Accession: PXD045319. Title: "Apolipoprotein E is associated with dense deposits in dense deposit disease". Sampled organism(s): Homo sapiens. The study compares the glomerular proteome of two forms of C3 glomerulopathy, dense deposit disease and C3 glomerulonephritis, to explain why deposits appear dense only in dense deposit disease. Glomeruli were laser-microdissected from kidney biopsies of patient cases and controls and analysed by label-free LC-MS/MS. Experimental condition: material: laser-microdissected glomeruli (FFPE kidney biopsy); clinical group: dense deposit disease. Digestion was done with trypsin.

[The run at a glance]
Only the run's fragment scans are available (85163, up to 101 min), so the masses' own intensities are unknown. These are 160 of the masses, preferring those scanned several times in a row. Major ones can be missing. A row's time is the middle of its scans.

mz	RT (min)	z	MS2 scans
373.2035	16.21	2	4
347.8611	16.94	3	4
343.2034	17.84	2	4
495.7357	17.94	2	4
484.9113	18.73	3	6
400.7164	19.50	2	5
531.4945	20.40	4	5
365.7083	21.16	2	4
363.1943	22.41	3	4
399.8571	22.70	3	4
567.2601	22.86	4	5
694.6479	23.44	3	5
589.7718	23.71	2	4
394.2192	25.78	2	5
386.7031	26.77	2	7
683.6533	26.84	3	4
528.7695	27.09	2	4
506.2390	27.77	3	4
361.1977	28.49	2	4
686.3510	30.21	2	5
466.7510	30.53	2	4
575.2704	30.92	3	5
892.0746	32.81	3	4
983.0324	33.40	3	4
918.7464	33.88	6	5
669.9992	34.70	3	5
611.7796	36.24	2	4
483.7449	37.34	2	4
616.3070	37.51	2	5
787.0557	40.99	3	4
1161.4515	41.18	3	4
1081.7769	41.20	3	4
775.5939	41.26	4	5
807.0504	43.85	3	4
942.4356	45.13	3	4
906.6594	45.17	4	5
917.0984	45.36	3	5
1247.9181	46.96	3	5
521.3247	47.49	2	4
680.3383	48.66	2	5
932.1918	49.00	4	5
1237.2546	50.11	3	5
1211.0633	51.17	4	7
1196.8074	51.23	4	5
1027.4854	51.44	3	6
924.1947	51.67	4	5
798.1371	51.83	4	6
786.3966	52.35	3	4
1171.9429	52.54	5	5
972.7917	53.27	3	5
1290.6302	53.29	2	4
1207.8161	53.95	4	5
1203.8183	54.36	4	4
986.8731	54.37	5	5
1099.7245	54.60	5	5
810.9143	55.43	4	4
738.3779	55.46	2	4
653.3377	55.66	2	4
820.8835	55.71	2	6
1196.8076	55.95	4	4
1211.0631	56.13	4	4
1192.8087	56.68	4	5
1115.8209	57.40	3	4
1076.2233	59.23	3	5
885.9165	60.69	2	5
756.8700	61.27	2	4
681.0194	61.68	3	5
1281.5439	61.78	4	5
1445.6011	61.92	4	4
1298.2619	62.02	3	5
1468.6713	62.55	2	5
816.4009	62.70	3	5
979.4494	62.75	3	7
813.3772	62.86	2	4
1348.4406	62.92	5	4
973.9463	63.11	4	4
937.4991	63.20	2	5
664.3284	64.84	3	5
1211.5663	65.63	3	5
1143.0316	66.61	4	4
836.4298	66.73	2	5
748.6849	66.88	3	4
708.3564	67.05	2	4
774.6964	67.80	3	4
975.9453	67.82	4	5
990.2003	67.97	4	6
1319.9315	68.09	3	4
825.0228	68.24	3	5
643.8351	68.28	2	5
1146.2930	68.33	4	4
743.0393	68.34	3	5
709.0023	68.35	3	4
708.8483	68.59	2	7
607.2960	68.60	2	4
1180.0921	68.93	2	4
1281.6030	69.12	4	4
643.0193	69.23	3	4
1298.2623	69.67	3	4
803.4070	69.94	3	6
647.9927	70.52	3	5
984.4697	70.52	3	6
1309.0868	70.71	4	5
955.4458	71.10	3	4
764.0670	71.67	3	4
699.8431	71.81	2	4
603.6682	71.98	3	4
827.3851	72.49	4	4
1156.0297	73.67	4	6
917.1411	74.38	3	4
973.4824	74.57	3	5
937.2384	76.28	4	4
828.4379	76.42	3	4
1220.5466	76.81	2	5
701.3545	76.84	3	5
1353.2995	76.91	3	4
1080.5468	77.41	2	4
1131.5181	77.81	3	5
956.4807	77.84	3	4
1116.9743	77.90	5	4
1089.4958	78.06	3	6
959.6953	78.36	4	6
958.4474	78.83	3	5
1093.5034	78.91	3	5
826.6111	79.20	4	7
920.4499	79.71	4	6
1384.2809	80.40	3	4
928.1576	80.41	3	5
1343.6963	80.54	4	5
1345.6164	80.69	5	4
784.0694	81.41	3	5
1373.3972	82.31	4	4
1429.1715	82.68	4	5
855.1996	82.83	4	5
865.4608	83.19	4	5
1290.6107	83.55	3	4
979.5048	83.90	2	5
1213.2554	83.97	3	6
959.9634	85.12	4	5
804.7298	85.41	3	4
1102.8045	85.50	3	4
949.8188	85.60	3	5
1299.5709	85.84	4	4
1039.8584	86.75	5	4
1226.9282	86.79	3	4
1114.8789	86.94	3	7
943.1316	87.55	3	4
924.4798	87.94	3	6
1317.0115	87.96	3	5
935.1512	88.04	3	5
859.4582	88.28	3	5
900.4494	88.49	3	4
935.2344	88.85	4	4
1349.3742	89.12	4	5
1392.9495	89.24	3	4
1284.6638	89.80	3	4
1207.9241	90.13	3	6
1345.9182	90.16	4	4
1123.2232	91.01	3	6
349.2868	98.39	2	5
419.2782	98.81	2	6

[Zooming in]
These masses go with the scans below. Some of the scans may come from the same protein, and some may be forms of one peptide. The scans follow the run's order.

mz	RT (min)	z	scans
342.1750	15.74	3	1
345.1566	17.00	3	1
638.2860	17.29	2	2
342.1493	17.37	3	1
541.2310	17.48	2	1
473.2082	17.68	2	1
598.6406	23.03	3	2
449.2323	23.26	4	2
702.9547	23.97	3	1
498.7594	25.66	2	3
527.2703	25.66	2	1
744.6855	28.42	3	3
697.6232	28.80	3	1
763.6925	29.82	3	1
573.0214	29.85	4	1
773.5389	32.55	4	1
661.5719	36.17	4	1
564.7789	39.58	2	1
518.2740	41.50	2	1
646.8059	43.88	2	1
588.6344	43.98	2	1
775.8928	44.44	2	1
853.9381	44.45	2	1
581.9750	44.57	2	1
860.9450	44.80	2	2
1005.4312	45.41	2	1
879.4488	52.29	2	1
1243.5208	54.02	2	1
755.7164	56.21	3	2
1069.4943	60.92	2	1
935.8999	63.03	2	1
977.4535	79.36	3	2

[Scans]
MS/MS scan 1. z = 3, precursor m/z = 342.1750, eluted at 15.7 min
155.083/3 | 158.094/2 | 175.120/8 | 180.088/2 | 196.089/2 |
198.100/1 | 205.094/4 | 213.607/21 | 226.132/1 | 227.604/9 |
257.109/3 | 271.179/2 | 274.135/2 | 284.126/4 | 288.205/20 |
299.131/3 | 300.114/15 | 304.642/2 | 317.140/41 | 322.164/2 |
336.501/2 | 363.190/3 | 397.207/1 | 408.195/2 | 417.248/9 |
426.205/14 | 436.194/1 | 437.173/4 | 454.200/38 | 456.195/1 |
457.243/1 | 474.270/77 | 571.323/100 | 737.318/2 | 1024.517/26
Best hit: C(+57.02)RHPGELR
Confidence in the match: confident, 99%
Source protein: C4b-binding protein alpha chain (C4BPA, P04003)
Explained peaks: {"internal PG": 155.083, "y1-17": 158.094, "y1": 175.120, "b3^2": 227.604, "y2-17": 271.179, "internal PGE": 284.126, "y2": 288.205, "b2-18": 299.131, "b2-17": 300.114, "b5^2": 304.642, "b2": 317.140, "precursor-17^3": 336.501, "internal PGEL": 397.207, "y3": 417.248, "a3": 426.205, "b3-18": 436.194, "b3-17": 437.173, "b3": 454.200, "y4-17": 457.243, "y4": 474.270, "y5": 571.323, "b6": 737.318, "precursor": 1024.517}

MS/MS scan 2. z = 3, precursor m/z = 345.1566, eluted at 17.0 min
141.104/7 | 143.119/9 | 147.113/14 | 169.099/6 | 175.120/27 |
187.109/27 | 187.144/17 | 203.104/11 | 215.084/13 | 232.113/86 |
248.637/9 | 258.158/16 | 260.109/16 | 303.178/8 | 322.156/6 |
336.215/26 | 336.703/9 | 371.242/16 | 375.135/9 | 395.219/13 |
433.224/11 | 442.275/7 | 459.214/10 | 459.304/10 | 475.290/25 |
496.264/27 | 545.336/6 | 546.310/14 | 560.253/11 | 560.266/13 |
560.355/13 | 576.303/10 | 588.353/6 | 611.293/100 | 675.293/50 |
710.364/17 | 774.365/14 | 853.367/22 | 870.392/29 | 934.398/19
Best hit: VC(+57.02)VDTHM(+15.99)R
Confidence in the match: confident, 99%
Source protein: Fibrillin-1 (FBN1, P35555) (or a close relative)
Explained peaks: {"y1": 175.120, "a2": 232.113, "y2-64": 258.158, "b2": 260.109, "y2": 322.156, "internal C(+57.02)VD": 375.135, "y3-64": 395.219, "y3": 459.214, "y4-64": 496.264, "y4": 560.266, "y5-64": 611.293, "y5": 675.293, "y6-64": 710.364, "y6": 774.365, "y7-64": 870.392, "y7": 934.398}

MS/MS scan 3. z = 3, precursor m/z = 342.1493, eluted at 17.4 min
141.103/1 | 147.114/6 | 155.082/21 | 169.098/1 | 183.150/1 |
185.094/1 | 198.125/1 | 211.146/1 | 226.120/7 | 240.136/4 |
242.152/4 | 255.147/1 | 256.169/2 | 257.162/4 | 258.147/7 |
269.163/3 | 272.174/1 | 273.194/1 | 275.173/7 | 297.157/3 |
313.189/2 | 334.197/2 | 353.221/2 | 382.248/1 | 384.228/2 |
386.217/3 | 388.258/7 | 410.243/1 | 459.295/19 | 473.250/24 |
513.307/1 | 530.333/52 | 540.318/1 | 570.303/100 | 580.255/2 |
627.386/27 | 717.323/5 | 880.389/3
Best hit: GSYHC(+57.02)IC(+57.02)K
Confidence in the match: probable, 90%
Source protein: Fibrillin-1 (FBN1, P35555)
Explained peaks: {"y1": 147.114, "y4": 580.255, "y5": 717.323, "y6": 880.389}

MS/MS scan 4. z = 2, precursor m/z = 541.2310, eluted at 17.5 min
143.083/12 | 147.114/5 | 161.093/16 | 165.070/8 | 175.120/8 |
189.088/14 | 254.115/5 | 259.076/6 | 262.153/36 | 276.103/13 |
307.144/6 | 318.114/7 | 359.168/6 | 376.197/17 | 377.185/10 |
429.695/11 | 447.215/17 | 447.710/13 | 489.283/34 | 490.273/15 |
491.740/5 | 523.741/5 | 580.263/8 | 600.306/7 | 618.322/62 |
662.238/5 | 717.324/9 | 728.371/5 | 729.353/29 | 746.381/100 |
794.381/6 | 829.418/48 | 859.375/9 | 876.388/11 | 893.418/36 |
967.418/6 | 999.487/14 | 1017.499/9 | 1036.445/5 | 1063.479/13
Best hit: (+57.02)-GSYHC(+57.02)IC(+57.02)K
Confidence in the match: unlikely, 35%
Could also be: something else [likely, 65%]
Source protein: Fibrillin-1 (FBN1, P35555), if the peptide is right
Explained peaks: {"y1": 147.114, "y2": 307.144, "y5^2": 359.168, "y4": 580.263, "b5": 662.238, "y5": 717.324, "y7": 967.418}

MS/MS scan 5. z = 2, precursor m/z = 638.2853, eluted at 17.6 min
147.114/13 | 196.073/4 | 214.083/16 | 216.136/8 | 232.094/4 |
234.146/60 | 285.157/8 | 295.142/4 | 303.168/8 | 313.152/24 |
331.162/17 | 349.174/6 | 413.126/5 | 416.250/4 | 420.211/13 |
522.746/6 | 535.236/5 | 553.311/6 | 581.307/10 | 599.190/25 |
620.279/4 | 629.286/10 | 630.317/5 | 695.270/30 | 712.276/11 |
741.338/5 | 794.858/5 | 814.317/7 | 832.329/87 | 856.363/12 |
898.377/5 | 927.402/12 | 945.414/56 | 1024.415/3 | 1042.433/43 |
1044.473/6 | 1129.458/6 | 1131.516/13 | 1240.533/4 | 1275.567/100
Best hit: GSSVIHC(+57.02)DADSK
Confidence in the match: confident, 99%
Source protein: C4b-binding protein alpha chain (C4BPA, P04003)
Explained peaks: {"y1": 147.114, "b3-18": 214.083, "y2-18": 216.136, "b3": 232.094, "y2": 234.146, "a4": 303.168, "b4-18": 313.152, "b4": 331.162, "y3": 349.174, "internal HC(+57.02)D": 413.126, "y4": 420.211, "y9^2": 522.746, "y5": 535.236, "a6": 553.311, "b6": 581.307, "precursor-18^2": 629.286, "y6": 695.270, "b7": 741.338, "y7-18": 814.317, "y7": 832.329, "b8": 856.363, "b9": 927.402, "y8": 945.414, "b10-18": 1024.415, "b10": 1042.433, "b11": 1129.458, "y10": 1131.516, "precursor": 1275.567}

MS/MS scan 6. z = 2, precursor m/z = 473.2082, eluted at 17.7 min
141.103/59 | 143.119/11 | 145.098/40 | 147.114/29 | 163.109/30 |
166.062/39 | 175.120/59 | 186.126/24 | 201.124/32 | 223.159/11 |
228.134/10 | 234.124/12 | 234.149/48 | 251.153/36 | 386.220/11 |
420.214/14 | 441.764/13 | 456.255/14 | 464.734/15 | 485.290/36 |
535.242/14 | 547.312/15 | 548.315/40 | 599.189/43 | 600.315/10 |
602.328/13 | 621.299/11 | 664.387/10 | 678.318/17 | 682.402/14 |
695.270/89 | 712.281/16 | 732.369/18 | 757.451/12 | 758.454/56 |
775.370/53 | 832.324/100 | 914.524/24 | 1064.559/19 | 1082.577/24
Compared with scan 5, the neutral mass is about 330.15 Da lighter. Shared peaks include scan 5's y1, y2, y4, y5, y6 and y7. Shifted by that mass: scan 5's b6 to 251.153 (b2 here), b10 to 712.281 (b6 here).
Best hit: IHC(+57.02)DADSK
Confidence in the match: confident, 99%
Source protein: C4b-binding protein alpha chain (C4BPA, P04003)
Explained peaks: {"y1": 147.114, "a2": 223.159, "y2": 234.149, "b2": 251.153, "y4": 420.214, "y5": 535.242, "y6": 695.270, "b6": 712.281, "y7": 832.324}

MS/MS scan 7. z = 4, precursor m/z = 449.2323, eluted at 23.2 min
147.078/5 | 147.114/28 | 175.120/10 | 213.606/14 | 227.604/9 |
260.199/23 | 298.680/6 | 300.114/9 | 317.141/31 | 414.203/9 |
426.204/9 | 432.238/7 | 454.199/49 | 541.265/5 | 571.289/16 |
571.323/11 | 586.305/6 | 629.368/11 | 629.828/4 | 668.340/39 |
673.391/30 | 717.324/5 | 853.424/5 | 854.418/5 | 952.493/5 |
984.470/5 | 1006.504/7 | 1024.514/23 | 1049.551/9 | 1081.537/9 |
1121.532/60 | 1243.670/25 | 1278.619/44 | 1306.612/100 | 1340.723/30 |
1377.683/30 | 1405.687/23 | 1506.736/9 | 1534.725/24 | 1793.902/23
Compared with scan 1, the neutral mass is about 769.40 Da heavier. Shared peaks include that scan's b2, b3 and b3^2. Moved by the same mass: scan 1's y4 to 1243.670 (y11 here), y5 to 1340.723 (y12 here).
Best hit: C(+57.02)RHPGELRN(+0.98)GQVEIK
Confidence in the match: probable, 90%
Source protein: C4b-binding protein alpha chain (C4BPA, P04003)
Explained peaks: {"y1": 147.114, "b3^2": 227.604, "y2": 260.199, "b2-17": 300.114, "b2": 317.141, "internal GQVE": 414.203, "a3": 426.204, "b3": 454.199, "internal PGELRN(+0.98)": 668.340, "y6": 673.391, "b8": 1006.504, "b9": 1121.532, "y11": 1243.670, "a11": 1278.619, "b11": 1306.612, "y12": 1340.723, "a12": 1377.683, "b12": 1405.687, "a13": 1506.736, "b13": 1534.725}

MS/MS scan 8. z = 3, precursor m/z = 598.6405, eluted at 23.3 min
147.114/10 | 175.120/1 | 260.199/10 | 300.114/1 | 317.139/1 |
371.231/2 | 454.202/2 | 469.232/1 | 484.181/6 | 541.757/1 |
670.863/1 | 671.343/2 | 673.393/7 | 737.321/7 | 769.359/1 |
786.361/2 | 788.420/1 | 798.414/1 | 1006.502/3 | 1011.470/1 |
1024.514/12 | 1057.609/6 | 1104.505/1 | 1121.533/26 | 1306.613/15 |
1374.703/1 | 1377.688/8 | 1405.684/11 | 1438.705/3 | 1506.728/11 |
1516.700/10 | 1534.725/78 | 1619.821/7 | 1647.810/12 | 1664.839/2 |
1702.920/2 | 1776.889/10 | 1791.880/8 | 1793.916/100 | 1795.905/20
The same neutral mass as scan 7, at another charge and at about the same time. Recurring here: that scan's b8, b9, b11, b12, b13, y1, y2 and y6.
Best hit: C(+57.02)RHPGELRN(+0.98)GQVEIK
Confidence in the match: confident, 99%
Source protein: C4b-binding protein alpha chain (C4BPA, P04003)
Explained peaks: {"y1": 147.114, "y2": 260.199, "b2-17": 300.114, "b2": 317.139, "y3-18": 371.231, "b3": 454.202, "y12^2": 670.863, "y6": 673.393, "b6": 737.321, "y7": 788.420, "b8": 1006.502, "y9": 1057.609, "b9-17": 1104.505, "b9": 1121.533, "b11": 1306.613, "a12": 1377.688, "b12": 1405.684, "a13": 1506.728, "b13": 1534.725, "a14": 1619.821, "b14": 1647.810, "precursor": 1793.916}

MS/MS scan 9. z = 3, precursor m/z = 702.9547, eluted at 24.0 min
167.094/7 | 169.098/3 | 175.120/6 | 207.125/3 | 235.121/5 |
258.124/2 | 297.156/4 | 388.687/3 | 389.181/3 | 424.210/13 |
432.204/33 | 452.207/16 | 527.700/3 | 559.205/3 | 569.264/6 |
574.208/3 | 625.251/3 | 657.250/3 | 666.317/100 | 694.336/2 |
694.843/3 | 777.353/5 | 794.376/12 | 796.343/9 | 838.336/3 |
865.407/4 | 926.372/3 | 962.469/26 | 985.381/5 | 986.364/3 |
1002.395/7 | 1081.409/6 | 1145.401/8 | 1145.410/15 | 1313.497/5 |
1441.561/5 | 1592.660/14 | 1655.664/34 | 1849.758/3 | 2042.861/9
Best hit: AWGHPC(+57.02)EM(+15.99)C(+57.02)PAQPHPC(+57.02)R
Confidence in the match: confident, 99%
Source protein: Fibrillin-1 (FBN1, P35555)
Explained peaks: {"internal PA": 169.098, "y1": 175.120, "internal HP-28": 207.125, "internal HP": 235.121, "b2": 258.124, "internal PAQ": 297.156, "y6-17^2": 389.181, "a4": 424.210, "y3": 432.204, "b4": 452.207, "y4": 569.264, "b11^2": 657.250, "y5": 666.317, "y6-17": 777.353, "y6": 794.376, "b7": 838.336, "y7": 865.407, "y8": 962.469, "b8": 985.381, "b9-64": 1081.409, "b9": 1145.401, "b11": 1313.497, "b12": 1441.561, "y13": 1655.664, "y15": 1849.758}

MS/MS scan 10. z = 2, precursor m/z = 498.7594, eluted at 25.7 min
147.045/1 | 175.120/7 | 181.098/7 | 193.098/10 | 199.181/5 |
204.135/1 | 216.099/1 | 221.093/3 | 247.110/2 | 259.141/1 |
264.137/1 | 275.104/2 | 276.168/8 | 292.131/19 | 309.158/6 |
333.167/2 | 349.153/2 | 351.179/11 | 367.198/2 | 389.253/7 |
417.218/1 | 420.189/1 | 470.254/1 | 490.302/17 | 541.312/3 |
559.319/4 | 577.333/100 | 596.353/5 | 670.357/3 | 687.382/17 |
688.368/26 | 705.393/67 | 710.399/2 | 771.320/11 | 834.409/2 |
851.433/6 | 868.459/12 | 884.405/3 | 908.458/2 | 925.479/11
Best hit: AGYQSTLTR
Confidence in the match: confident, 99%
Source protein: Fibrillin-1 (FBN1, P35555)
Explained peaks: {"y1": 175.120, "internal GY-28": 193.098, "internal QS": 216.099, "internal GY": 221.093, "y2-17": 259.141, "a3": 264.137, "y2": 276.168, "b3": 292.131, "internal GYQ": 349.153, "y3": 389.253, "b4": 420.189, "y4": 490.302, "y5-18": 559.319, "y5": 577.333, "y6-18": 687.382, "y6-17": 688.368, "y6": 705.393, "y7-17": 851.433, "y7": 868.459, "y8-17": 908.458, "y8": 925.479}

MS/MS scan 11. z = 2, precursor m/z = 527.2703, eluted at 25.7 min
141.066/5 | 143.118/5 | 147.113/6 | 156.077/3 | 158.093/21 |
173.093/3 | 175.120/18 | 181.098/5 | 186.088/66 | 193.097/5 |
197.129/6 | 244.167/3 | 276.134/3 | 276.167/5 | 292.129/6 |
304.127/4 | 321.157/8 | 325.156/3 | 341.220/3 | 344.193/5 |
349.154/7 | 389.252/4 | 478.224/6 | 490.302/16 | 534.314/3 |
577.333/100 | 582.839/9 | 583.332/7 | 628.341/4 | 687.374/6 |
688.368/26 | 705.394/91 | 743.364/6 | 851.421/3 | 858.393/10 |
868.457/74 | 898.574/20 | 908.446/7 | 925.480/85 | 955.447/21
Against scan 10, the neutral mass is about 57.02 Da heavier. Shared peaks include scan 10's y1, y2, y3, y4, y5, y6, y7 and y8. Moved by the same mass: scan 10's b3 to 349.154.
Best hit: (+57.02)-AGYQSTLTR
Confidence in the match: probable, 85%
Could also be: something else [unlikely, 15%]
Source protein: Fibrillin-1 (FBN1, P35555)
Explained peaks: {"a2": 158.093, "y1": 175.120, "b2": 186.088, "y2": 276.167, "internal YQ": 292.129, "a3": 321.157, "y6-18^2": 344.193, "b3": 349.154, "y3": 389.252, "y4": 490.302, "y5": 577.333, "y6-17": 688.368, "y6": 705.394, "y7": 868.457, "y8-17": 908.446, "y8": 925.480}

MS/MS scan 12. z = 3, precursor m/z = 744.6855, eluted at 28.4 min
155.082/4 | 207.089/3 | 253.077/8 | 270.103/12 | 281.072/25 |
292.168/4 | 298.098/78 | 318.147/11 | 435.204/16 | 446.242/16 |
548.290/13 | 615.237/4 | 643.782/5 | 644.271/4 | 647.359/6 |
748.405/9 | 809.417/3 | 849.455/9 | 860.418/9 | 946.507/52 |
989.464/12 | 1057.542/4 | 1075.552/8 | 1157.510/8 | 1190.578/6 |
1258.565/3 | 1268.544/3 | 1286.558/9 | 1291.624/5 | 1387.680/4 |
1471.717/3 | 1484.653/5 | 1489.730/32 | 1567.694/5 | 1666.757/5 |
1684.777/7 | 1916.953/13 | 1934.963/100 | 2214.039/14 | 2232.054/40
Best hit: C(+57.02)HPGYKPTTDEPTTVIC(+57.02)QK
Confidence in the match: confident, 99%
Source protein: C4b-binding protein alpha chain (C4BPA, P04003)
Explained peaks: {"internal PG": 155.082, "a2": 270.103, "internal YK": 292.168, "b2": 298.098, "internal PGY": 318.147, "y3": 435.204, "internal PGYK": 446.242, "y4": 548.290, "b5": 615.237, "b11^2": 643.782, "y5": 647.359, "y6": 748.405, "y14^2": 809.417, "y7": 849.455, "y8": 946.507, "y9-18": 1057.542, "y9": 1075.552, "b10": 1157.510, "y10": 1190.578, "a11": 1258.565, "b11-18": 1268.544, "b11": 1286.558, "y11": 1291.624, "y13-18": 1471.717, "b13": 1484.653, "y13": 1489.730, "b14-18": 1567.694, "b15-18": 1666.757, "b15": 1684.777, "y17-18": 1916.953, "y17": 1934.963, "precursor": 2232.054}

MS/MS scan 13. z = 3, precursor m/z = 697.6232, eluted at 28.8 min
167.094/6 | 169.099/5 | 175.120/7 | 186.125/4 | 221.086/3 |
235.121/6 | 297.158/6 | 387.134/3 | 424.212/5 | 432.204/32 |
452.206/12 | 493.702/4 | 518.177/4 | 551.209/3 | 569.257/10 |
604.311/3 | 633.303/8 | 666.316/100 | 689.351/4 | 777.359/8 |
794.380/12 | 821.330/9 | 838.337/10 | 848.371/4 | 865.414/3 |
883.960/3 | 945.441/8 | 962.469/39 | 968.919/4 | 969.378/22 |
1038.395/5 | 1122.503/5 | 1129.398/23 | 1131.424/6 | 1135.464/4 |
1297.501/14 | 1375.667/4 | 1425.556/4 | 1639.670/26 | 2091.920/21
Against scan 9, the neutral mass is about 15.99 Da lighter. The peaks in common include scan 9's b4, b7, y1, y3, y5, y6, y7 and y8. Moved by the same mass: that scan's b8 to 969.378, b9 to 1129.398, b11 to 1297.501, b12 to 1425.556, y13 to 1639.670.
Best hit: AWGHPC(+57.02)EMC(+57.02)PAQPHPC(+57.02)R
Confidence in the match: confident, 99%
Source protein: Fibrillin-1 (FBN1, P35555)
Explained peaks: {"internal PA": 169.099, "y1": 175.120, "internal HP": 235.121, "internal PAQ": 297.158, "internal PC(+57.02)E": 387.134, "a4": 424.212, "y3": 432.204, "b4": 452.206, "internal PC(+57.02)EM": 518.177, "y5": 666.316, "y6-17": 777.359, "y6": 794.380, "b14-18^2": 821.330, "b7": 838.337, "y7": 865.414, "y8-17": 945.441, "y8": 962.469, "b8": 969.378, "y9": 1122.503, "b9": 1129.398, "b11": 1297.501, "b12": 1425.556, "y13": 1639.670}

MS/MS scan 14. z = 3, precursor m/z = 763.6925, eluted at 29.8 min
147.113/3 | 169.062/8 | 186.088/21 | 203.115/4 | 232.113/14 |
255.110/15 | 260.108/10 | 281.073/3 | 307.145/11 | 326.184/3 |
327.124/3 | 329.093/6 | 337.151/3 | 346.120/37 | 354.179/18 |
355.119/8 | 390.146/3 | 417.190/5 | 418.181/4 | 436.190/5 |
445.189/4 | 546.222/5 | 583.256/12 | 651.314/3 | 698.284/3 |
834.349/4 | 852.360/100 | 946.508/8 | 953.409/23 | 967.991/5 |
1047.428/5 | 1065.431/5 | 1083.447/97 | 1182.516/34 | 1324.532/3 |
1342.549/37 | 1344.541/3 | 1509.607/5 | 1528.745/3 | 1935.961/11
Best hit: (+57.02)-C(+57.02)HPGYKPTTDEPTTVIC(+57.02)QK
Confidence in the match: unlikely, 25%
Could also be: C(+57.02)H(+57.02)PGYKPTTDEPTTVIC(+57.02)QK [unlikely, 15%]; something else [possible, 60%]
Same sequence; the site is what is uncertain.
Source protein: C4b-binding protein alpha chain (C4BPA, P04003), if the peptide is right
Explained peaks, assuming the first: {"y1": 147.113, "a2": 327.124, "b2": 355.119, "y3-18": 417.190, "y3-17": 418.181, "y8": 946.508, "y17^2": 967.991}

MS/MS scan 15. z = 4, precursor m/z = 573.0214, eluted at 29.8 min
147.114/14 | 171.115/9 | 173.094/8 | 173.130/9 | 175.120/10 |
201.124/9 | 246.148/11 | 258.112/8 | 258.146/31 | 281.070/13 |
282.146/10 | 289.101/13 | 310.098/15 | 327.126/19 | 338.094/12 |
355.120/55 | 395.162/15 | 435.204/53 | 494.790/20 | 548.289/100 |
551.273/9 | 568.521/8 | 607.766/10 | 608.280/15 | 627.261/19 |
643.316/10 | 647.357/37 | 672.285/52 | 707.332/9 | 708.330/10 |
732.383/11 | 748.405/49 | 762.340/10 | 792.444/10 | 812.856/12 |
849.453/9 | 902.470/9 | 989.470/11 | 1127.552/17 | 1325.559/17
Compared with scan 12, this peptide measures about 57.02 Da heavier. Recurring here: that scan's y3, y4, y5, y6 and y7. Shifted by that mass, divided by the ion's charge: that scan's b2 to 355.120, b11^2 to 672.285.
Best hit: (+57.02)-C(+57.02)HPGYKPTTDEPTTVIC(+57.02)QK
Confidence in the match: possible, 50%
Could also be: C(+57.02)H(+57.02)PGYKPTTDEPTTVIC(+57.02)QK [unlikely, 25%]; something else [unlikely, 25%]
Same sequence; the site is what is uncertain.
Source protein: C4b-binding protein alpha chain (C4BPA, P04003), if the peptide is right
Explained peaks, assuming the first: {"y1": 147.114, "internal TV-28": 173.130, "internal TV": 201.124, "y2-17": 258.146, "a2": 327.126, "b2": 355.120, "y3": 435.204, "y4": 548.289, "precursor-18^4": 568.521, "b10^2": 607.766, "y5": 647.357, "b11^2": 672.285, "y6": 748.405, "b13-18^2": 762.340, "b14-18^2": 812.856, "y7": 849.453, "b11-18": 1325.559}

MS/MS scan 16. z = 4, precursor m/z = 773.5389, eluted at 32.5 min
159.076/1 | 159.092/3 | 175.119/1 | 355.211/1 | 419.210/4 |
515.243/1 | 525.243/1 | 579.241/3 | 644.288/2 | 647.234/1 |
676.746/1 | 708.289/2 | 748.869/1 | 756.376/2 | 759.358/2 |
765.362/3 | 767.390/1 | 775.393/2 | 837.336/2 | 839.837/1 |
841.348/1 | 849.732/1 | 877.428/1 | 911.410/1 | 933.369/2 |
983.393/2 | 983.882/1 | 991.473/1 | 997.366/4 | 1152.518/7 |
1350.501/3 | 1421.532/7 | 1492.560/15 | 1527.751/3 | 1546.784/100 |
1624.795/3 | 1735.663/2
Best hit: HRM(+15.99)DAC(+57.02)C(+57.02)C(+57.02)SVGAAWGTEEC(+57.02)EEC(+57.02)PM(+15.99)R
Confidence in the match: confident, 99%
Source protein: Fibrillin-1 (FBN1, P35555)
Explained peaks: {"imm(W)": 159.092, "y1": 175.119, "y3-64": 355.211, "y3": 419.210, "y4-64": 515.243, "y4": 579.241, "y5-64": 644.288, "b10^2": 647.234, "y5": 708.289, "y6": 837.336, "b14^2": 839.837, "y7-64": 933.369, "b17^2": 983.393, "y17-18^2": 983.882, "y7": 997.366, "b11": 1350.501, "b12": 1421.532, "b13": 1492.560, "b15": 1735.663}

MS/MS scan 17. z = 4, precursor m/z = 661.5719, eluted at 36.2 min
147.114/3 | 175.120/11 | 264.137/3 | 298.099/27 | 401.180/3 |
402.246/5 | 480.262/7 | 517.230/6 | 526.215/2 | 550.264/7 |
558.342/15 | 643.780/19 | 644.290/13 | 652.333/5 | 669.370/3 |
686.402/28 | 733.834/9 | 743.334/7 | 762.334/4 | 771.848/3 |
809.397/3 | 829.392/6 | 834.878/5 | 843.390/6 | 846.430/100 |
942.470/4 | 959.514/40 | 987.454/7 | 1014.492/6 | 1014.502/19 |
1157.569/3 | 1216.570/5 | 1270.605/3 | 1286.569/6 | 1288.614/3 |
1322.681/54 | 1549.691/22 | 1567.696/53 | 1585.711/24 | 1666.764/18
Best hit: C(+57.02)HPGYKPTTDEPTTVIC(+57.02)QK(+27.99)NLR
Confidence in the match: possible, 40%
Could also be: something else [possible, 60%]
Source protein: C4b-binding protein alpha chain (C4BPA, P04003), if the peptide is right
Explained peaks: {"y1": 175.120, "b2": 298.099, "y3": 402.246, "y7^2": 480.262, "y4": 558.342, "b11^2": 643.780, "y5-17": 669.370, "y5": 686.402, "b13-18^2": 733.834, "b6": 743.334, "y6-17": 829.392, "y6": 846.430, "y16-17^2": 942.470, "y7": 959.514, "b11": 1286.569, "b14-18": 1567.696, "b14": 1585.711, "b15-18": 1666.764}

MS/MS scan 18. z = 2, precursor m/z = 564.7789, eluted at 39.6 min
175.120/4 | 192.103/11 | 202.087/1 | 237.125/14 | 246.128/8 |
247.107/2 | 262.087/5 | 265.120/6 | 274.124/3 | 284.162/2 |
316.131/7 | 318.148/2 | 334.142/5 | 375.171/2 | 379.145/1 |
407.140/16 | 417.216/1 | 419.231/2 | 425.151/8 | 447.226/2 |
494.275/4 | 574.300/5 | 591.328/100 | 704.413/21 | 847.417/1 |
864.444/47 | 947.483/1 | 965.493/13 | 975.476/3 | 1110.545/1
Best hit: YTC(+57.02)LPGYVR
Confidence in the match: confident, 99%
Source protein: C4b-binding protein alpha chain (C4BPA, P04003)
Explained peaks: {"y1": 175.120, "a2": 237.125, "internal C(+57.02)L-28": 246.128, "b2-18": 247.107, "internal TC(+57.02)": 262.087, "b2": 265.120, "internal C(+57.02)L": 274.124, "internal PGY": 318.148, "internal TC(+57.02)L": 375.171, "b3-18": 407.140, "internal PGYV": 417.216, "b3": 425.151, "y4": 494.275, "y5-17": 574.300, "y5": 591.328, "y6": 704.413, "y7-17": 847.417, "y7": 864.444, "y8-18": 947.483, "y8": 965.493}

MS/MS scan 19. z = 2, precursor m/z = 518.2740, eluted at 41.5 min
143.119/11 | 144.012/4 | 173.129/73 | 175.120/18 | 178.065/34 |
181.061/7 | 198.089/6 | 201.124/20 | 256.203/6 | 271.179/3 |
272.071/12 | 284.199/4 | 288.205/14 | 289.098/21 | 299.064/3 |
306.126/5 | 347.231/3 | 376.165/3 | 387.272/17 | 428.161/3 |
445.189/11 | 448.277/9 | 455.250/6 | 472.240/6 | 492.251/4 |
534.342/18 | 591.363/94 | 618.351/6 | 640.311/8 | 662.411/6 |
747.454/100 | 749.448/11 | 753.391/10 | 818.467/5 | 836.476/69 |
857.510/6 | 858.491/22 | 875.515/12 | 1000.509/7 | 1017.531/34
Best hit: C(+57.02)QK(+27.99)GFVLR
Confidence in the match: probable, 90%
Source protein: C4b-binding protein alpha chain (C4BPA, P04003)
Explained peaks: {"y1": 175.120, "y2-17": 271.179, "b2-17": 272.071, "y2": 288.205, "b2": 289.098, "y3": 387.272, "b3-17": 428.161, "b3": 445.189, "y4": 534.342, "y5": 591.363, "y6": 747.454, "y7-17": 858.491, "y7": 875.515}

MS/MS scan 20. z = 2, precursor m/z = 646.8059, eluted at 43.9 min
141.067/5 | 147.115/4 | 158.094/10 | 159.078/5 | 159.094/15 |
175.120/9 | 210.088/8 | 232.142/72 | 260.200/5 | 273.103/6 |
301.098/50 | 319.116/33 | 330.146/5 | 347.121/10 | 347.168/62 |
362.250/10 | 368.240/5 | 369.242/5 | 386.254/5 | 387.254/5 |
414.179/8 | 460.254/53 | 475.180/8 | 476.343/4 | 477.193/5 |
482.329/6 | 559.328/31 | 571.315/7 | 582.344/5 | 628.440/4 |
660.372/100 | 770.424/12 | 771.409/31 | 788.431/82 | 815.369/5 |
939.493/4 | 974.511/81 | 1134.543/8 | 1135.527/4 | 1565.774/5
Best hit: GTC(+57.02)WQTVIDGR
Confidence in the match: confident, 99%
Source protein: Fibrillin-1 (FBN1, P35555)
Explained peaks: {"b2-18": 141.067, "y1-17": 158.094, "b2": 159.078, "imm(W)": 159.094, "y1": 175.120, "y2": 232.142, "b3-18": 301.098, "y3-17": 330.146, "internal C(+57.02)W": 347.121, "y3": 347.168, "y4": 460.254, "internal C(+57.02)WQ": 475.180, "y5": 559.328, "y6": 660.372, "y7-18": 770.424, "y7-17": 771.409, "y7": 788.431, "y8": 974.511, "y9": 1134.543}

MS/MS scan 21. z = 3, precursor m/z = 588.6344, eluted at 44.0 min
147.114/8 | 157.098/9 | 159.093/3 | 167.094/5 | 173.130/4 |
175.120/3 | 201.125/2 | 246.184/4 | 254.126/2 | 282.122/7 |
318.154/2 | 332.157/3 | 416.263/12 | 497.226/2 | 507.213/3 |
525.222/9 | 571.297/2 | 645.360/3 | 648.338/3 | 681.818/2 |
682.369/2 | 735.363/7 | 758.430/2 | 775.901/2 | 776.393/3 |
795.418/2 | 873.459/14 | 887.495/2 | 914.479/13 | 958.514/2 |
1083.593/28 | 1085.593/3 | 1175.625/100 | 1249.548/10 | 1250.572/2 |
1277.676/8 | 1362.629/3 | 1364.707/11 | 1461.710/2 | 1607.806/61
Best hit: GVGWSH(+57.02)PLPQC(+57.02)EIVK
Confidence in the match: probable, 90%
Source protein: C4b-binding protein alpha chain (C4BPA, P04003)
Explained peaks: {"y1": 147.114, "b2": 157.098, "imm(W)": 159.093, "y2": 246.184, "internal SH(+57.02)-28": 254.126, "internal SH(+57.02)": 282.122, "b6-18^2": 332.157, "internal GWSH(+57.02)": 525.222, "y5": 648.338, "y12^2": 775.901, "y6": 776.393, "y7": 873.459, "y9": 1083.593, "y10": 1277.676, "y11": 1364.707, "y13": 1607.806}

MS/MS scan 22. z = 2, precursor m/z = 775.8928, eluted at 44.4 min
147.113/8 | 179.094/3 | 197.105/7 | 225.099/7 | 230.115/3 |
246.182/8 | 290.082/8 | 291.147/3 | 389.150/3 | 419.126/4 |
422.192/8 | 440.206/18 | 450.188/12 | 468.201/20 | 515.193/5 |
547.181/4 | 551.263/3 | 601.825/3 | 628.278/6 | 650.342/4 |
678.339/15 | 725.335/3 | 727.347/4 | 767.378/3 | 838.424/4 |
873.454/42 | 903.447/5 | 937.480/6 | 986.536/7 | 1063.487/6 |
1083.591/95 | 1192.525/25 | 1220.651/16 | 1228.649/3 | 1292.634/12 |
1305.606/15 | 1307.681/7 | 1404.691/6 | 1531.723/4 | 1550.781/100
Compared with scan 21, the neutral mass is about 213.11 Da lighter. The peaks in common include scan 21's y1, y2, y7 and y9.
Best hit: GWSHPLPQC(+57.02)EIVK
Confidence in the match: confident, 99%
Source protein: C4b-binding protein alpha chain (C4BPA, P04003)
Explained peaks: {"y1": 147.113, "internal SH-28": 197.105, "internal SH": 225.099, "y2": 246.182, "internal C(+57.02)E": 290.082, "a4": 440.206, "b4-18": 450.188, "b4": 468.201, "internal PQC(+57.02)E": 515.193, "y10-18^2": 601.825, "internal PQC(+57.02)EI": 628.278, "a6": 650.342, "b6": 678.339, "internal PLPQC(+57.02)E": 725.335, "internal PQC(+57.02)EIV": 727.347, "precursor-17^2": 767.378, "y7": 873.454, "b8": 903.447, "y8": 986.536, "b9": 1063.487, "y9": 1083.591, "b10": 1192.525, "y10": 1220.651, "b11": 1305.606, "y11": 1307.681, "b12": 1404.691, "precursor": 1550.781}

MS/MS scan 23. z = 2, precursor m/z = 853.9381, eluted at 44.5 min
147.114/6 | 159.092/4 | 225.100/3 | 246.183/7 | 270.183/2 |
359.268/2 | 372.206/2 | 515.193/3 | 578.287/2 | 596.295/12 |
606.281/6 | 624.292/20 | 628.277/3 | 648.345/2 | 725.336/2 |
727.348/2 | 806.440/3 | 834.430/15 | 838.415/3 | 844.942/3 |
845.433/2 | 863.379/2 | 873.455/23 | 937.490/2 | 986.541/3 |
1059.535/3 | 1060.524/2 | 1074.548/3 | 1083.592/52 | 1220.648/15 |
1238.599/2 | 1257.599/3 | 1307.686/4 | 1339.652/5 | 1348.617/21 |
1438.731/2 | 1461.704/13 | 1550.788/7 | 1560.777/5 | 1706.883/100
Relative to scan 21, the neutral mass is about 57.02 Da lighter. The peaks in common include that scan's y1, y2, y5, y7 and y9. Shifted by that mass: that scan's y10 to 1220.648, y11 to 1307.686, y13 to 1550.788.
Best hit: GVGWSHPLPQC(+57.02)EIVK
Confidence in the match: confident, 99%
Source protein: C4b-binding protein alpha chain (C4BPA, P04003)
Explained peaks: {"y1": 147.114, "imm(W)": 159.092, "internal SH": 225.100, "y2": 246.183, "y3": 359.268, "internal PQC(+57.02)E": 515.193, "a6": 596.295, "b6-18": 606.281, "b6": 624.292, "internal PQC(+57.02)EI": 628.277, "y5": 648.345, "internal PLPQC(+57.02)E": 725.336, "internal PQC(+57.02)EIV": 727.348, "a8": 806.440, "b8": 834.430, "precursor-18^2": 844.942, "precursor-17^2": 845.433, "y7": 873.455, "y8": 986.541, "b10": 1059.535, "y9": 1083.592, "y10": 1220.648, "y11": 1307.686, "b12": 1348.617, "b13": 1461.704, "y13": 1550.788, "b14": 1560.777, "precursor": 1706.883}

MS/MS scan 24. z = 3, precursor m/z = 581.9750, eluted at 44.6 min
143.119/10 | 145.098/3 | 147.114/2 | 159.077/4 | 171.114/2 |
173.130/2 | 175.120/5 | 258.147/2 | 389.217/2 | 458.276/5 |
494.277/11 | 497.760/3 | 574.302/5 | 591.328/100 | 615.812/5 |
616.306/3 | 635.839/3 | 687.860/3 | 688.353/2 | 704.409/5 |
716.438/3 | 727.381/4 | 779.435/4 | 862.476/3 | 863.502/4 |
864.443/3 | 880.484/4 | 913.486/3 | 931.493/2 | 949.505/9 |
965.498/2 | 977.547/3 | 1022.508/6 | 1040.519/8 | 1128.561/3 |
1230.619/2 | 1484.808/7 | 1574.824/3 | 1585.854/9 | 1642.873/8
Compared with scan 18, the neutral mass is about 615.36 Da heavier. Recurring here: that scan's y1, y4, y5, y6, y7 and y8. Moved by the same mass: scan 18's b2 to 880.484 (b8 here), b3 to 1040.519 (b9 here).
Best hit: TGTTLK(+14.02)YTC(+57.02)LPGYVR
Confidence in the match: probable, 90%
Source protein: C4b-binding protein alpha chain (C4BPA, P04003)
Explained peaks: {"b2": 159.077, "y1": 175.120, "y4": 494.277, "y5-17": 574.302, "y5": 591.328, "y10^2": 635.839, "y6": 704.409, "b7": 779.435, "b8-18": 862.476, "y7": 864.443, "b8": 880.484, "y8": 965.498, "b9-18": 1022.508, "b9": 1040.519, "y9": 1128.561, "y12": 1484.808, "y13": 1585.854, "y14": 1642.873}

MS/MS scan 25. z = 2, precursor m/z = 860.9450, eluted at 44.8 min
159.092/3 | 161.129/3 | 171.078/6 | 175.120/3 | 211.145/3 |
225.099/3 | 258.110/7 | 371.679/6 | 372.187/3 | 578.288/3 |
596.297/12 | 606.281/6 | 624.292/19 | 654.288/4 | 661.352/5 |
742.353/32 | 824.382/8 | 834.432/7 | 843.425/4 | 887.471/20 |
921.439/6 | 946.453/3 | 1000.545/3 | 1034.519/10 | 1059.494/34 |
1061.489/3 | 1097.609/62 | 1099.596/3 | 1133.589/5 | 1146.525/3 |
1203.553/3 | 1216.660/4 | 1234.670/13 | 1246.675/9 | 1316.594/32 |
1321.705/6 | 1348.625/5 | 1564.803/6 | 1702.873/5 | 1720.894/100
Best hit: unassigned

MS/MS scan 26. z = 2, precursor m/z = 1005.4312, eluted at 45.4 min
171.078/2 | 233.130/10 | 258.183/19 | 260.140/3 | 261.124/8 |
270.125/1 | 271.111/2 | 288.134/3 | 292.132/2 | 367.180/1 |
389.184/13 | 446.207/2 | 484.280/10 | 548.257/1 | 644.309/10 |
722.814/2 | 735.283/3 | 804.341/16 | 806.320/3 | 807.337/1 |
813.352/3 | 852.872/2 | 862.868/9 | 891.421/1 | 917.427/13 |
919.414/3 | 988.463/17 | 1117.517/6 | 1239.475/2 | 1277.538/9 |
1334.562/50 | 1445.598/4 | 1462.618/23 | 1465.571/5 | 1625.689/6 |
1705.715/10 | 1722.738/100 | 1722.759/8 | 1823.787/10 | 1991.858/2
Best hit: WTPYQGC(+57.02)EALC(+57.02)C(+57.02)PEPK(+14.02)
Confidence in the match: probable, 85%
Could also be: something else [unlikely, 15%]
Source protein: C4b-binding protein alpha chain (C4BPA, P04003)
Explained peaks: {"internal PY-28": 233.130, "y2": 258.183, "a2": 260.140, "internal PY": 261.124, "b2-18": 270.125, "b2": 288.134, "internal YQ": 292.132, "b3-18": 367.180, "internal PYQ": 389.184, "internal PYQG": 446.207, "y4": 484.280, "b4": 548.257, "y5": 644.309, "y12-18^2": 722.814, "internal PYQGC(+57.02)E": 735.283, "y6": 804.341, "y13^2": 813.352, "y14-18^2": 852.872, "y7": 917.427, "y8": 988.463, "y9": 1117.517, "y10": 1277.538, "y11": 1334.562, "y12-17": 1445.598, "y12": 1462.618, "y13": 1625.689, "y14-17": 1705.715, "y14": 1722.738, "y15": 1823.787}

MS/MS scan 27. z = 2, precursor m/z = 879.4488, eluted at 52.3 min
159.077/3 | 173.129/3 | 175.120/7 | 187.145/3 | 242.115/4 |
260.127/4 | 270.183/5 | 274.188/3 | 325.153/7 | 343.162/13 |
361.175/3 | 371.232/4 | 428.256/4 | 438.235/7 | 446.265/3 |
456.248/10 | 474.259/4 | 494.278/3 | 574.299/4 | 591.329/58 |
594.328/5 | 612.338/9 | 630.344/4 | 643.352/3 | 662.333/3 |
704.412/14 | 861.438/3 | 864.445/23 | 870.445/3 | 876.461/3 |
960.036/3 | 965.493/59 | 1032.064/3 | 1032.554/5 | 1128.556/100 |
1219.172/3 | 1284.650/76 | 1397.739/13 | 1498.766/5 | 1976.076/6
Relative to scan 24, the neutral mass is about 13.98 Da heavier. Shared peaks include scan 24's b2, y1, y4, y5, y6, y7, y8 and y9. Moved by the same mass: scan 24's y12 to 1498.766.
Best hit: TGTTLK(+27.99)YTC(+57.02)LPGYVR
Confidence in the match: probable, 90%
Source protein: C4b-binding protein alpha chain (C4BPA, P04003)
Explained peaks: {"b2": 159.077, "y1": 175.120, "b3-18": 242.115, "b3": 260.127, "internal LK(+27.99)": 270.183, "y2": 274.188, "b4-18": 343.162, "b4": 361.175, "internal TLK(+27.99)": 371.232, "a5": 446.265, "b5-18": 456.248, "b5": 474.259, "y4": 494.278, "y5-17": 574.299, "y5": 591.329, "b6-18": 612.338, "b6": 630.344, "y6": 704.412, "y7": 864.445, "precursor-18^2": 870.445, "b8-18": 876.461, "y8": 965.493, "y9": 1128.556, "y10": 1284.650, "y11": 1397.739, "y12": 1498.766}

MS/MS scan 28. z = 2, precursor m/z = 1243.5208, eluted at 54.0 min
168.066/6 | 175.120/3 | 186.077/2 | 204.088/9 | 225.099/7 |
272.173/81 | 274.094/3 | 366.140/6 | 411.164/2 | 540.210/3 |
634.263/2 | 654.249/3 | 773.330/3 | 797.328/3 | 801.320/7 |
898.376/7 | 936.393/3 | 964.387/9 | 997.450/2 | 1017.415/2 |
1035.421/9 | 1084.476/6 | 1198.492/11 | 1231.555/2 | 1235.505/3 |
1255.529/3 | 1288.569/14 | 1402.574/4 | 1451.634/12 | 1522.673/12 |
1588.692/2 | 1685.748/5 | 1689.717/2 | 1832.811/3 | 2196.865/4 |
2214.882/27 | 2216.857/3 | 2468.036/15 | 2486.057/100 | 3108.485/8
Best hit: HSGEENFYAYGFSVTYSC(+57.02)DPR
Confidence in the match: confident, 99%
Source protein: C4b-binding protein alpha chain (C4BPA, P04003)
Explained peaks: {"y1": 175.120, "b2": 225.099, "y2": 272.173, "b4": 411.164, "b5": 540.210, "y5": 634.263, "b6": 654.249, "a7": 773.330, "y6": 797.328, "b7": 801.320, "y7": 898.376, "a8": 936.393, "b8": 964.387, "y8": 997.450, "b9-18": 1017.415, "b9": 1035.421, "y9": 1084.476, "b10": 1198.492, "y10": 1231.555, "y11": 1288.569, "b12": 1402.574, "y12": 1451.634, "y13": 1522.673, "b14": 1588.692, "y14": 1685.748, "b15": 1689.717, "y15": 1832.811, "b19-18": 2196.865, "b19": 2214.882, "precursor": 2486.057}

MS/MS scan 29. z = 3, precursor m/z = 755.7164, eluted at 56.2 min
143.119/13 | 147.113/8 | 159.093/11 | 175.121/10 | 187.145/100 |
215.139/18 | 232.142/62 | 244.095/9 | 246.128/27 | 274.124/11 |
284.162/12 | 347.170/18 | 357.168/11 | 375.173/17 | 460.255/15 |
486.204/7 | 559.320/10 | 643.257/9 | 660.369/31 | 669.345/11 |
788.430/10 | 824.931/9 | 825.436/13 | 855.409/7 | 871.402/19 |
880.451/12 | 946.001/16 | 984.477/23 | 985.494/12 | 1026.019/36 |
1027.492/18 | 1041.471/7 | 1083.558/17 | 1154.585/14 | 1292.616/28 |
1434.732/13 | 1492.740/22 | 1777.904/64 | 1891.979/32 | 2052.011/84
Against scan 20, this peptide measures about 972.53 Da heavier. The peaks in common include that scan's y1, y2, y3, y4, y5, y6 and y7.
Best hit: TIC(+57.02)IETIK(+14.02)GTC(+57.02)WQTVIDGR
Confidence in the match: probable, 90%
Source protein: Fibrillin-1 (FBN1, P35555)
Explained peaks: {"imm(W)": 159.093, "y1": 175.121, "a2": 187.145, "b2": 215.139, "y2": 232.142, "internal IC(+57.02)-28": 246.128, "internal IC(+57.02)": 274.124, "y3": 347.170, "b3-18": 357.168, "b3": 375.173, "y4": 460.255, "y5": 559.320, "y6": 660.369, "y7": 788.430, "y14^2": 824.931, "y14^2 M+1": 825.436, "y15-18^2": 880.451, "y16^2": 946.001, "y17^2": 1026.019, "y11": 1292.616, "y12": 1434.732, "y15": 1777.904}

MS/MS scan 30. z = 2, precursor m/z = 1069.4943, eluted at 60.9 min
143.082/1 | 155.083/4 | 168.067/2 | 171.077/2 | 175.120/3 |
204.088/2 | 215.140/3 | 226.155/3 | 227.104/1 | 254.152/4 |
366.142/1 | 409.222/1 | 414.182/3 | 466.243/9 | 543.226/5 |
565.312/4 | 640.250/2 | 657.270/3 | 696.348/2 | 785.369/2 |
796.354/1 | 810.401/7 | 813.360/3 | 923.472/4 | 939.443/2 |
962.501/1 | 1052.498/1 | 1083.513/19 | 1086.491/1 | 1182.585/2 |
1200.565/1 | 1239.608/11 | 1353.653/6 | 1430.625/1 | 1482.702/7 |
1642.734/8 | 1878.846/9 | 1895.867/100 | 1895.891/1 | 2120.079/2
Best hit: EIPGVC(+57.02)ENGVC(+57.02)INMVGSFR
Confidence in the match: confident, 99%
Source protein: Fibrillin-1 (FBN1, P35555)
Explained peaks: {"internal PG": 155.083, "y1": 175.120, "a2": 215.140, "internal PGV": 254.152, "y3": 409.222, "internal PGVC(+57.02)": 414.182, "y4": 466.243, "internal PGVC(+57.02)E": 543.226, "y5": 565.312, "internal PGVC(+57.02)EN": 657.270, "y6": 696.348, "y7": 810.401, "y14-17^2": 813.360, "y8": 923.472, "y17-18^2": 939.443, "y9": 1083.513, "y10": 1182.585, "y11": 1239.608, "y12": 1353.653, "y13": 1482.702, "y14": 1642.734, "y17-17": 1878.846, "y17": 1895.867}

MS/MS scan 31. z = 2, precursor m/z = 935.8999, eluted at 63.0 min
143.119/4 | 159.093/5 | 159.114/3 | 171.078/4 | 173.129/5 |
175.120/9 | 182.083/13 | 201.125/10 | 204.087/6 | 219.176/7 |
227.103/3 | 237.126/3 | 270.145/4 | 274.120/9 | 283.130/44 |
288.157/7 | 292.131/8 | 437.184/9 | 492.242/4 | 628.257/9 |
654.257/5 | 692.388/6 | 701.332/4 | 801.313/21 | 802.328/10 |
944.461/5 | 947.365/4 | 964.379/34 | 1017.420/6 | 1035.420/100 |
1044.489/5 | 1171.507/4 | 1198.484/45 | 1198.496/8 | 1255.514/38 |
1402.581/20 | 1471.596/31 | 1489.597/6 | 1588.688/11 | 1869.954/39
Relative to scan 28, the neutral mass is about 615.24 Da lighter. Shared peaks include that scan's b6, b7, b8, b9, b10, b12 and b14. Shifted by that mass: that scan's y6 to 182.083 (y1 here), y7 to 283.130 (y2 here).
Best hit: HSGEENFYAYGFSVTY
Confidence in the match: confident, 99%
Source protein: C4b-binding protein alpha chain (C4BPA, P04003)
Explained peaks: {"internal VT-28": 173.129, "y1": 182.083, "internal VT": 201.125, "internal SVT-18": 270.145, "y2": 283.130, "internal SVT": 288.157, "internal AYG": 292.131, "b11^2": 628.257, "b6": 654.257, "b7": 801.313, "b8-17": 947.365, "b8": 964.379, "b9-18": 1017.420, "b9": 1035.420, "b10": 1198.484, "b11": 1255.514, "b12": 1402.581, "b13-18": 1471.596, "b13": 1489.597, "b14": 1588.688}

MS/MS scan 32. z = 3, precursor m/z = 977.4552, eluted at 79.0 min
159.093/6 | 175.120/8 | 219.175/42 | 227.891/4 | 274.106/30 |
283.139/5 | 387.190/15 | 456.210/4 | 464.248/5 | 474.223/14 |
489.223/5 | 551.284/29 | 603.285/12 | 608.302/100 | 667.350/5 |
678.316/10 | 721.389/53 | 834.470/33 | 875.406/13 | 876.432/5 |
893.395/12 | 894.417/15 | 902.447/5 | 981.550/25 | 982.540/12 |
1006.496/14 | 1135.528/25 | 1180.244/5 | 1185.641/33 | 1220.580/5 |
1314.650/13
Best hit: (+57.02)-TDLSFGSQIEFSC(+57.02)SEGFFLIGSTTSR
Confidence in the match: likely, 75%
Could also be: something else [unlikely, 25%]
Source protein: C4b-binding protein alpha chain (C4BPA, P04003), if the peptide is right
Explained peaks: {"y1": 175.120, "b2": 274.106, "b3": 387.190, "b4-18": 456.210, "y4": 464.248, "b4": 474.223, "y5": 551.284, "b5-18": 603.285, "y6": 608.302, "b6": 678.316, "y7": 721.389, "y8": 834.470, "b8-18": 875.406, "b8": 893.395, "y9": 981.550, "b9": 1006.496, "b10": 1135.528, "y11": 1185.641, "y22-17^2": 1220.580, "y12": 1314.650}

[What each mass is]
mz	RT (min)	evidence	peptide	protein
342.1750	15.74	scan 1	C(+57.02)RHPGELR	C4BPA
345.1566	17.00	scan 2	VC(+57.02)VDTHM(+15.99)R	FBN1 (or a close relative)
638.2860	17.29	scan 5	GSSVIHC(+57.02)DADSK	C4BPA
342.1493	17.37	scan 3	GSYHC(+57.02)IC(+57.02)K	FBN1
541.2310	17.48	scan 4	(+57.02)-GSYHC(+57.02)IC(+57.02)K (only a guess)	FBN1, if the peptide is right
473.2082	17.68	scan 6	IHC(+57.02)DADSK	C4BPA
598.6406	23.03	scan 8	C(+57.02)RHPGELRN(+0.98)GQVEIK	C4BPA
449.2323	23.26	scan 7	C(+57.02)RHPGELRN(+0.98)GQVEIK	C4BPA
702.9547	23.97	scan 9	AWGHPC(+57.02)EM(+15.99)C(+57.02)PAQPHPC(+57.02)R	FBN1
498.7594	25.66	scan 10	AGYQSTLTR	FBN1
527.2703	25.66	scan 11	(+57.02)-AGYQSTLTR	FBN1
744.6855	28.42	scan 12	C(+57.02)HPGYKPTTDEPTTVIC(+57.02)QK	C4BPA
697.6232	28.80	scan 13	AWGHPC(+57.02)EMC(+57.02)PAQPHPC(+57.02)R	FBN1
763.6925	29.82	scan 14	(+57.02)-C(+57.02)HPGYKPTTDEPTTVIC(+57.02)QK (only a guess)	C4BPA, if the peptide is right
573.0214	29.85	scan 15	(+57.02)-C(+57.02)HPGYKPTTDEPTTVIC(+57.02)QK (uncertain)	C4BPA, if the peptide is right
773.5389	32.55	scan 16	HRM(+15.99)DAC(+57.02)C(+57.02)C(+57.02)SVGAAWGTEEC(+57.02)EEC(+57.02)PM(+15.99)R	FBN1
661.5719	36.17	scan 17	C(+57.02)HPGYKPTTDEPTTVIC(+57.02)QK(+27.99)NLR (only a guess)	C4BPA, if the peptide is right
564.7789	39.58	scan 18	YTC(+57.02)LPGYVR	C4BPA
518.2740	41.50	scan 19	C(+57.02)QK(+27.99)GFVLR	C4BPA
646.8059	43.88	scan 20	GTC(+57.02)WQTVIDGR	FBN1
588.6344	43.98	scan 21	GVGWSH(+57.02)PLPQC(+57.02)EIVK	C4BPA
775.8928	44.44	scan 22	GWSHPLPQC(+57.02)EIVK	C4BPA
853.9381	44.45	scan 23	GVGWSHPLPQC(+57.02)EIVK	C4BPA
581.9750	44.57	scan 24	TGTTLK(+14.02)YTC(+57.02)LPGYVR	C4BPA
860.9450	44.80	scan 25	unknown	-
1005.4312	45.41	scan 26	WTPYQGC(+57.02)EALC(+57.02)C(+57.02)PEPK(+14.02)	C4BPA
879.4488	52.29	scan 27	TGTTLK(+27.99)YTC(+57.02)LPGYVR	C4BPA
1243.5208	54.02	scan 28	HSGEENFYAYGFSVTYSC(+57.02)DPR	C4BPA
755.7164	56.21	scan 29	TIC(+57.02)IETIK(+14.02)GTC(+57.02)WQTVIDGR	FBN1
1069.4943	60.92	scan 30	EIPGVC(+57.02)ENGVC(+57.02)INMVGSFR	FBN1
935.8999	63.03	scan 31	HSGEENFYAYGFSVTY	C4BPA
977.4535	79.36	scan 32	(+57.02)-TDLSFGSQIEFSC(+57.02)SEGFFLIGSTTSR (uncertain)	C4BPA, if the peptide is right

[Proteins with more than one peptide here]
- Scans 1, 5, 6, 7, 8, 12, 18, 19, 21, 22, 23, 24, 26, 27, 28 and 31: 13 peptides of C4b-binding protein alpha chain (C4BPA, P04003). These scans cover residues 73-87, 113-127, 160-174, 186-206, 267-286, 332-350 and 354-369 of its 597 residues. Scans 14, 15, 17 and 32 may belong here too.
- Scans 2, 3, 9, 10, 11, 13, 16, 20, 29 and 30: 8 peptides of Fibrillin-1 (FBN1, P35555). These scans cover residues 216-232, 517-525, 651-658, 843-861, 975-999, 1772-1790 and 2423-2430 of its 2871 residues. 1 of the peptides could also come from a close relative. Scan 4 may belong here too.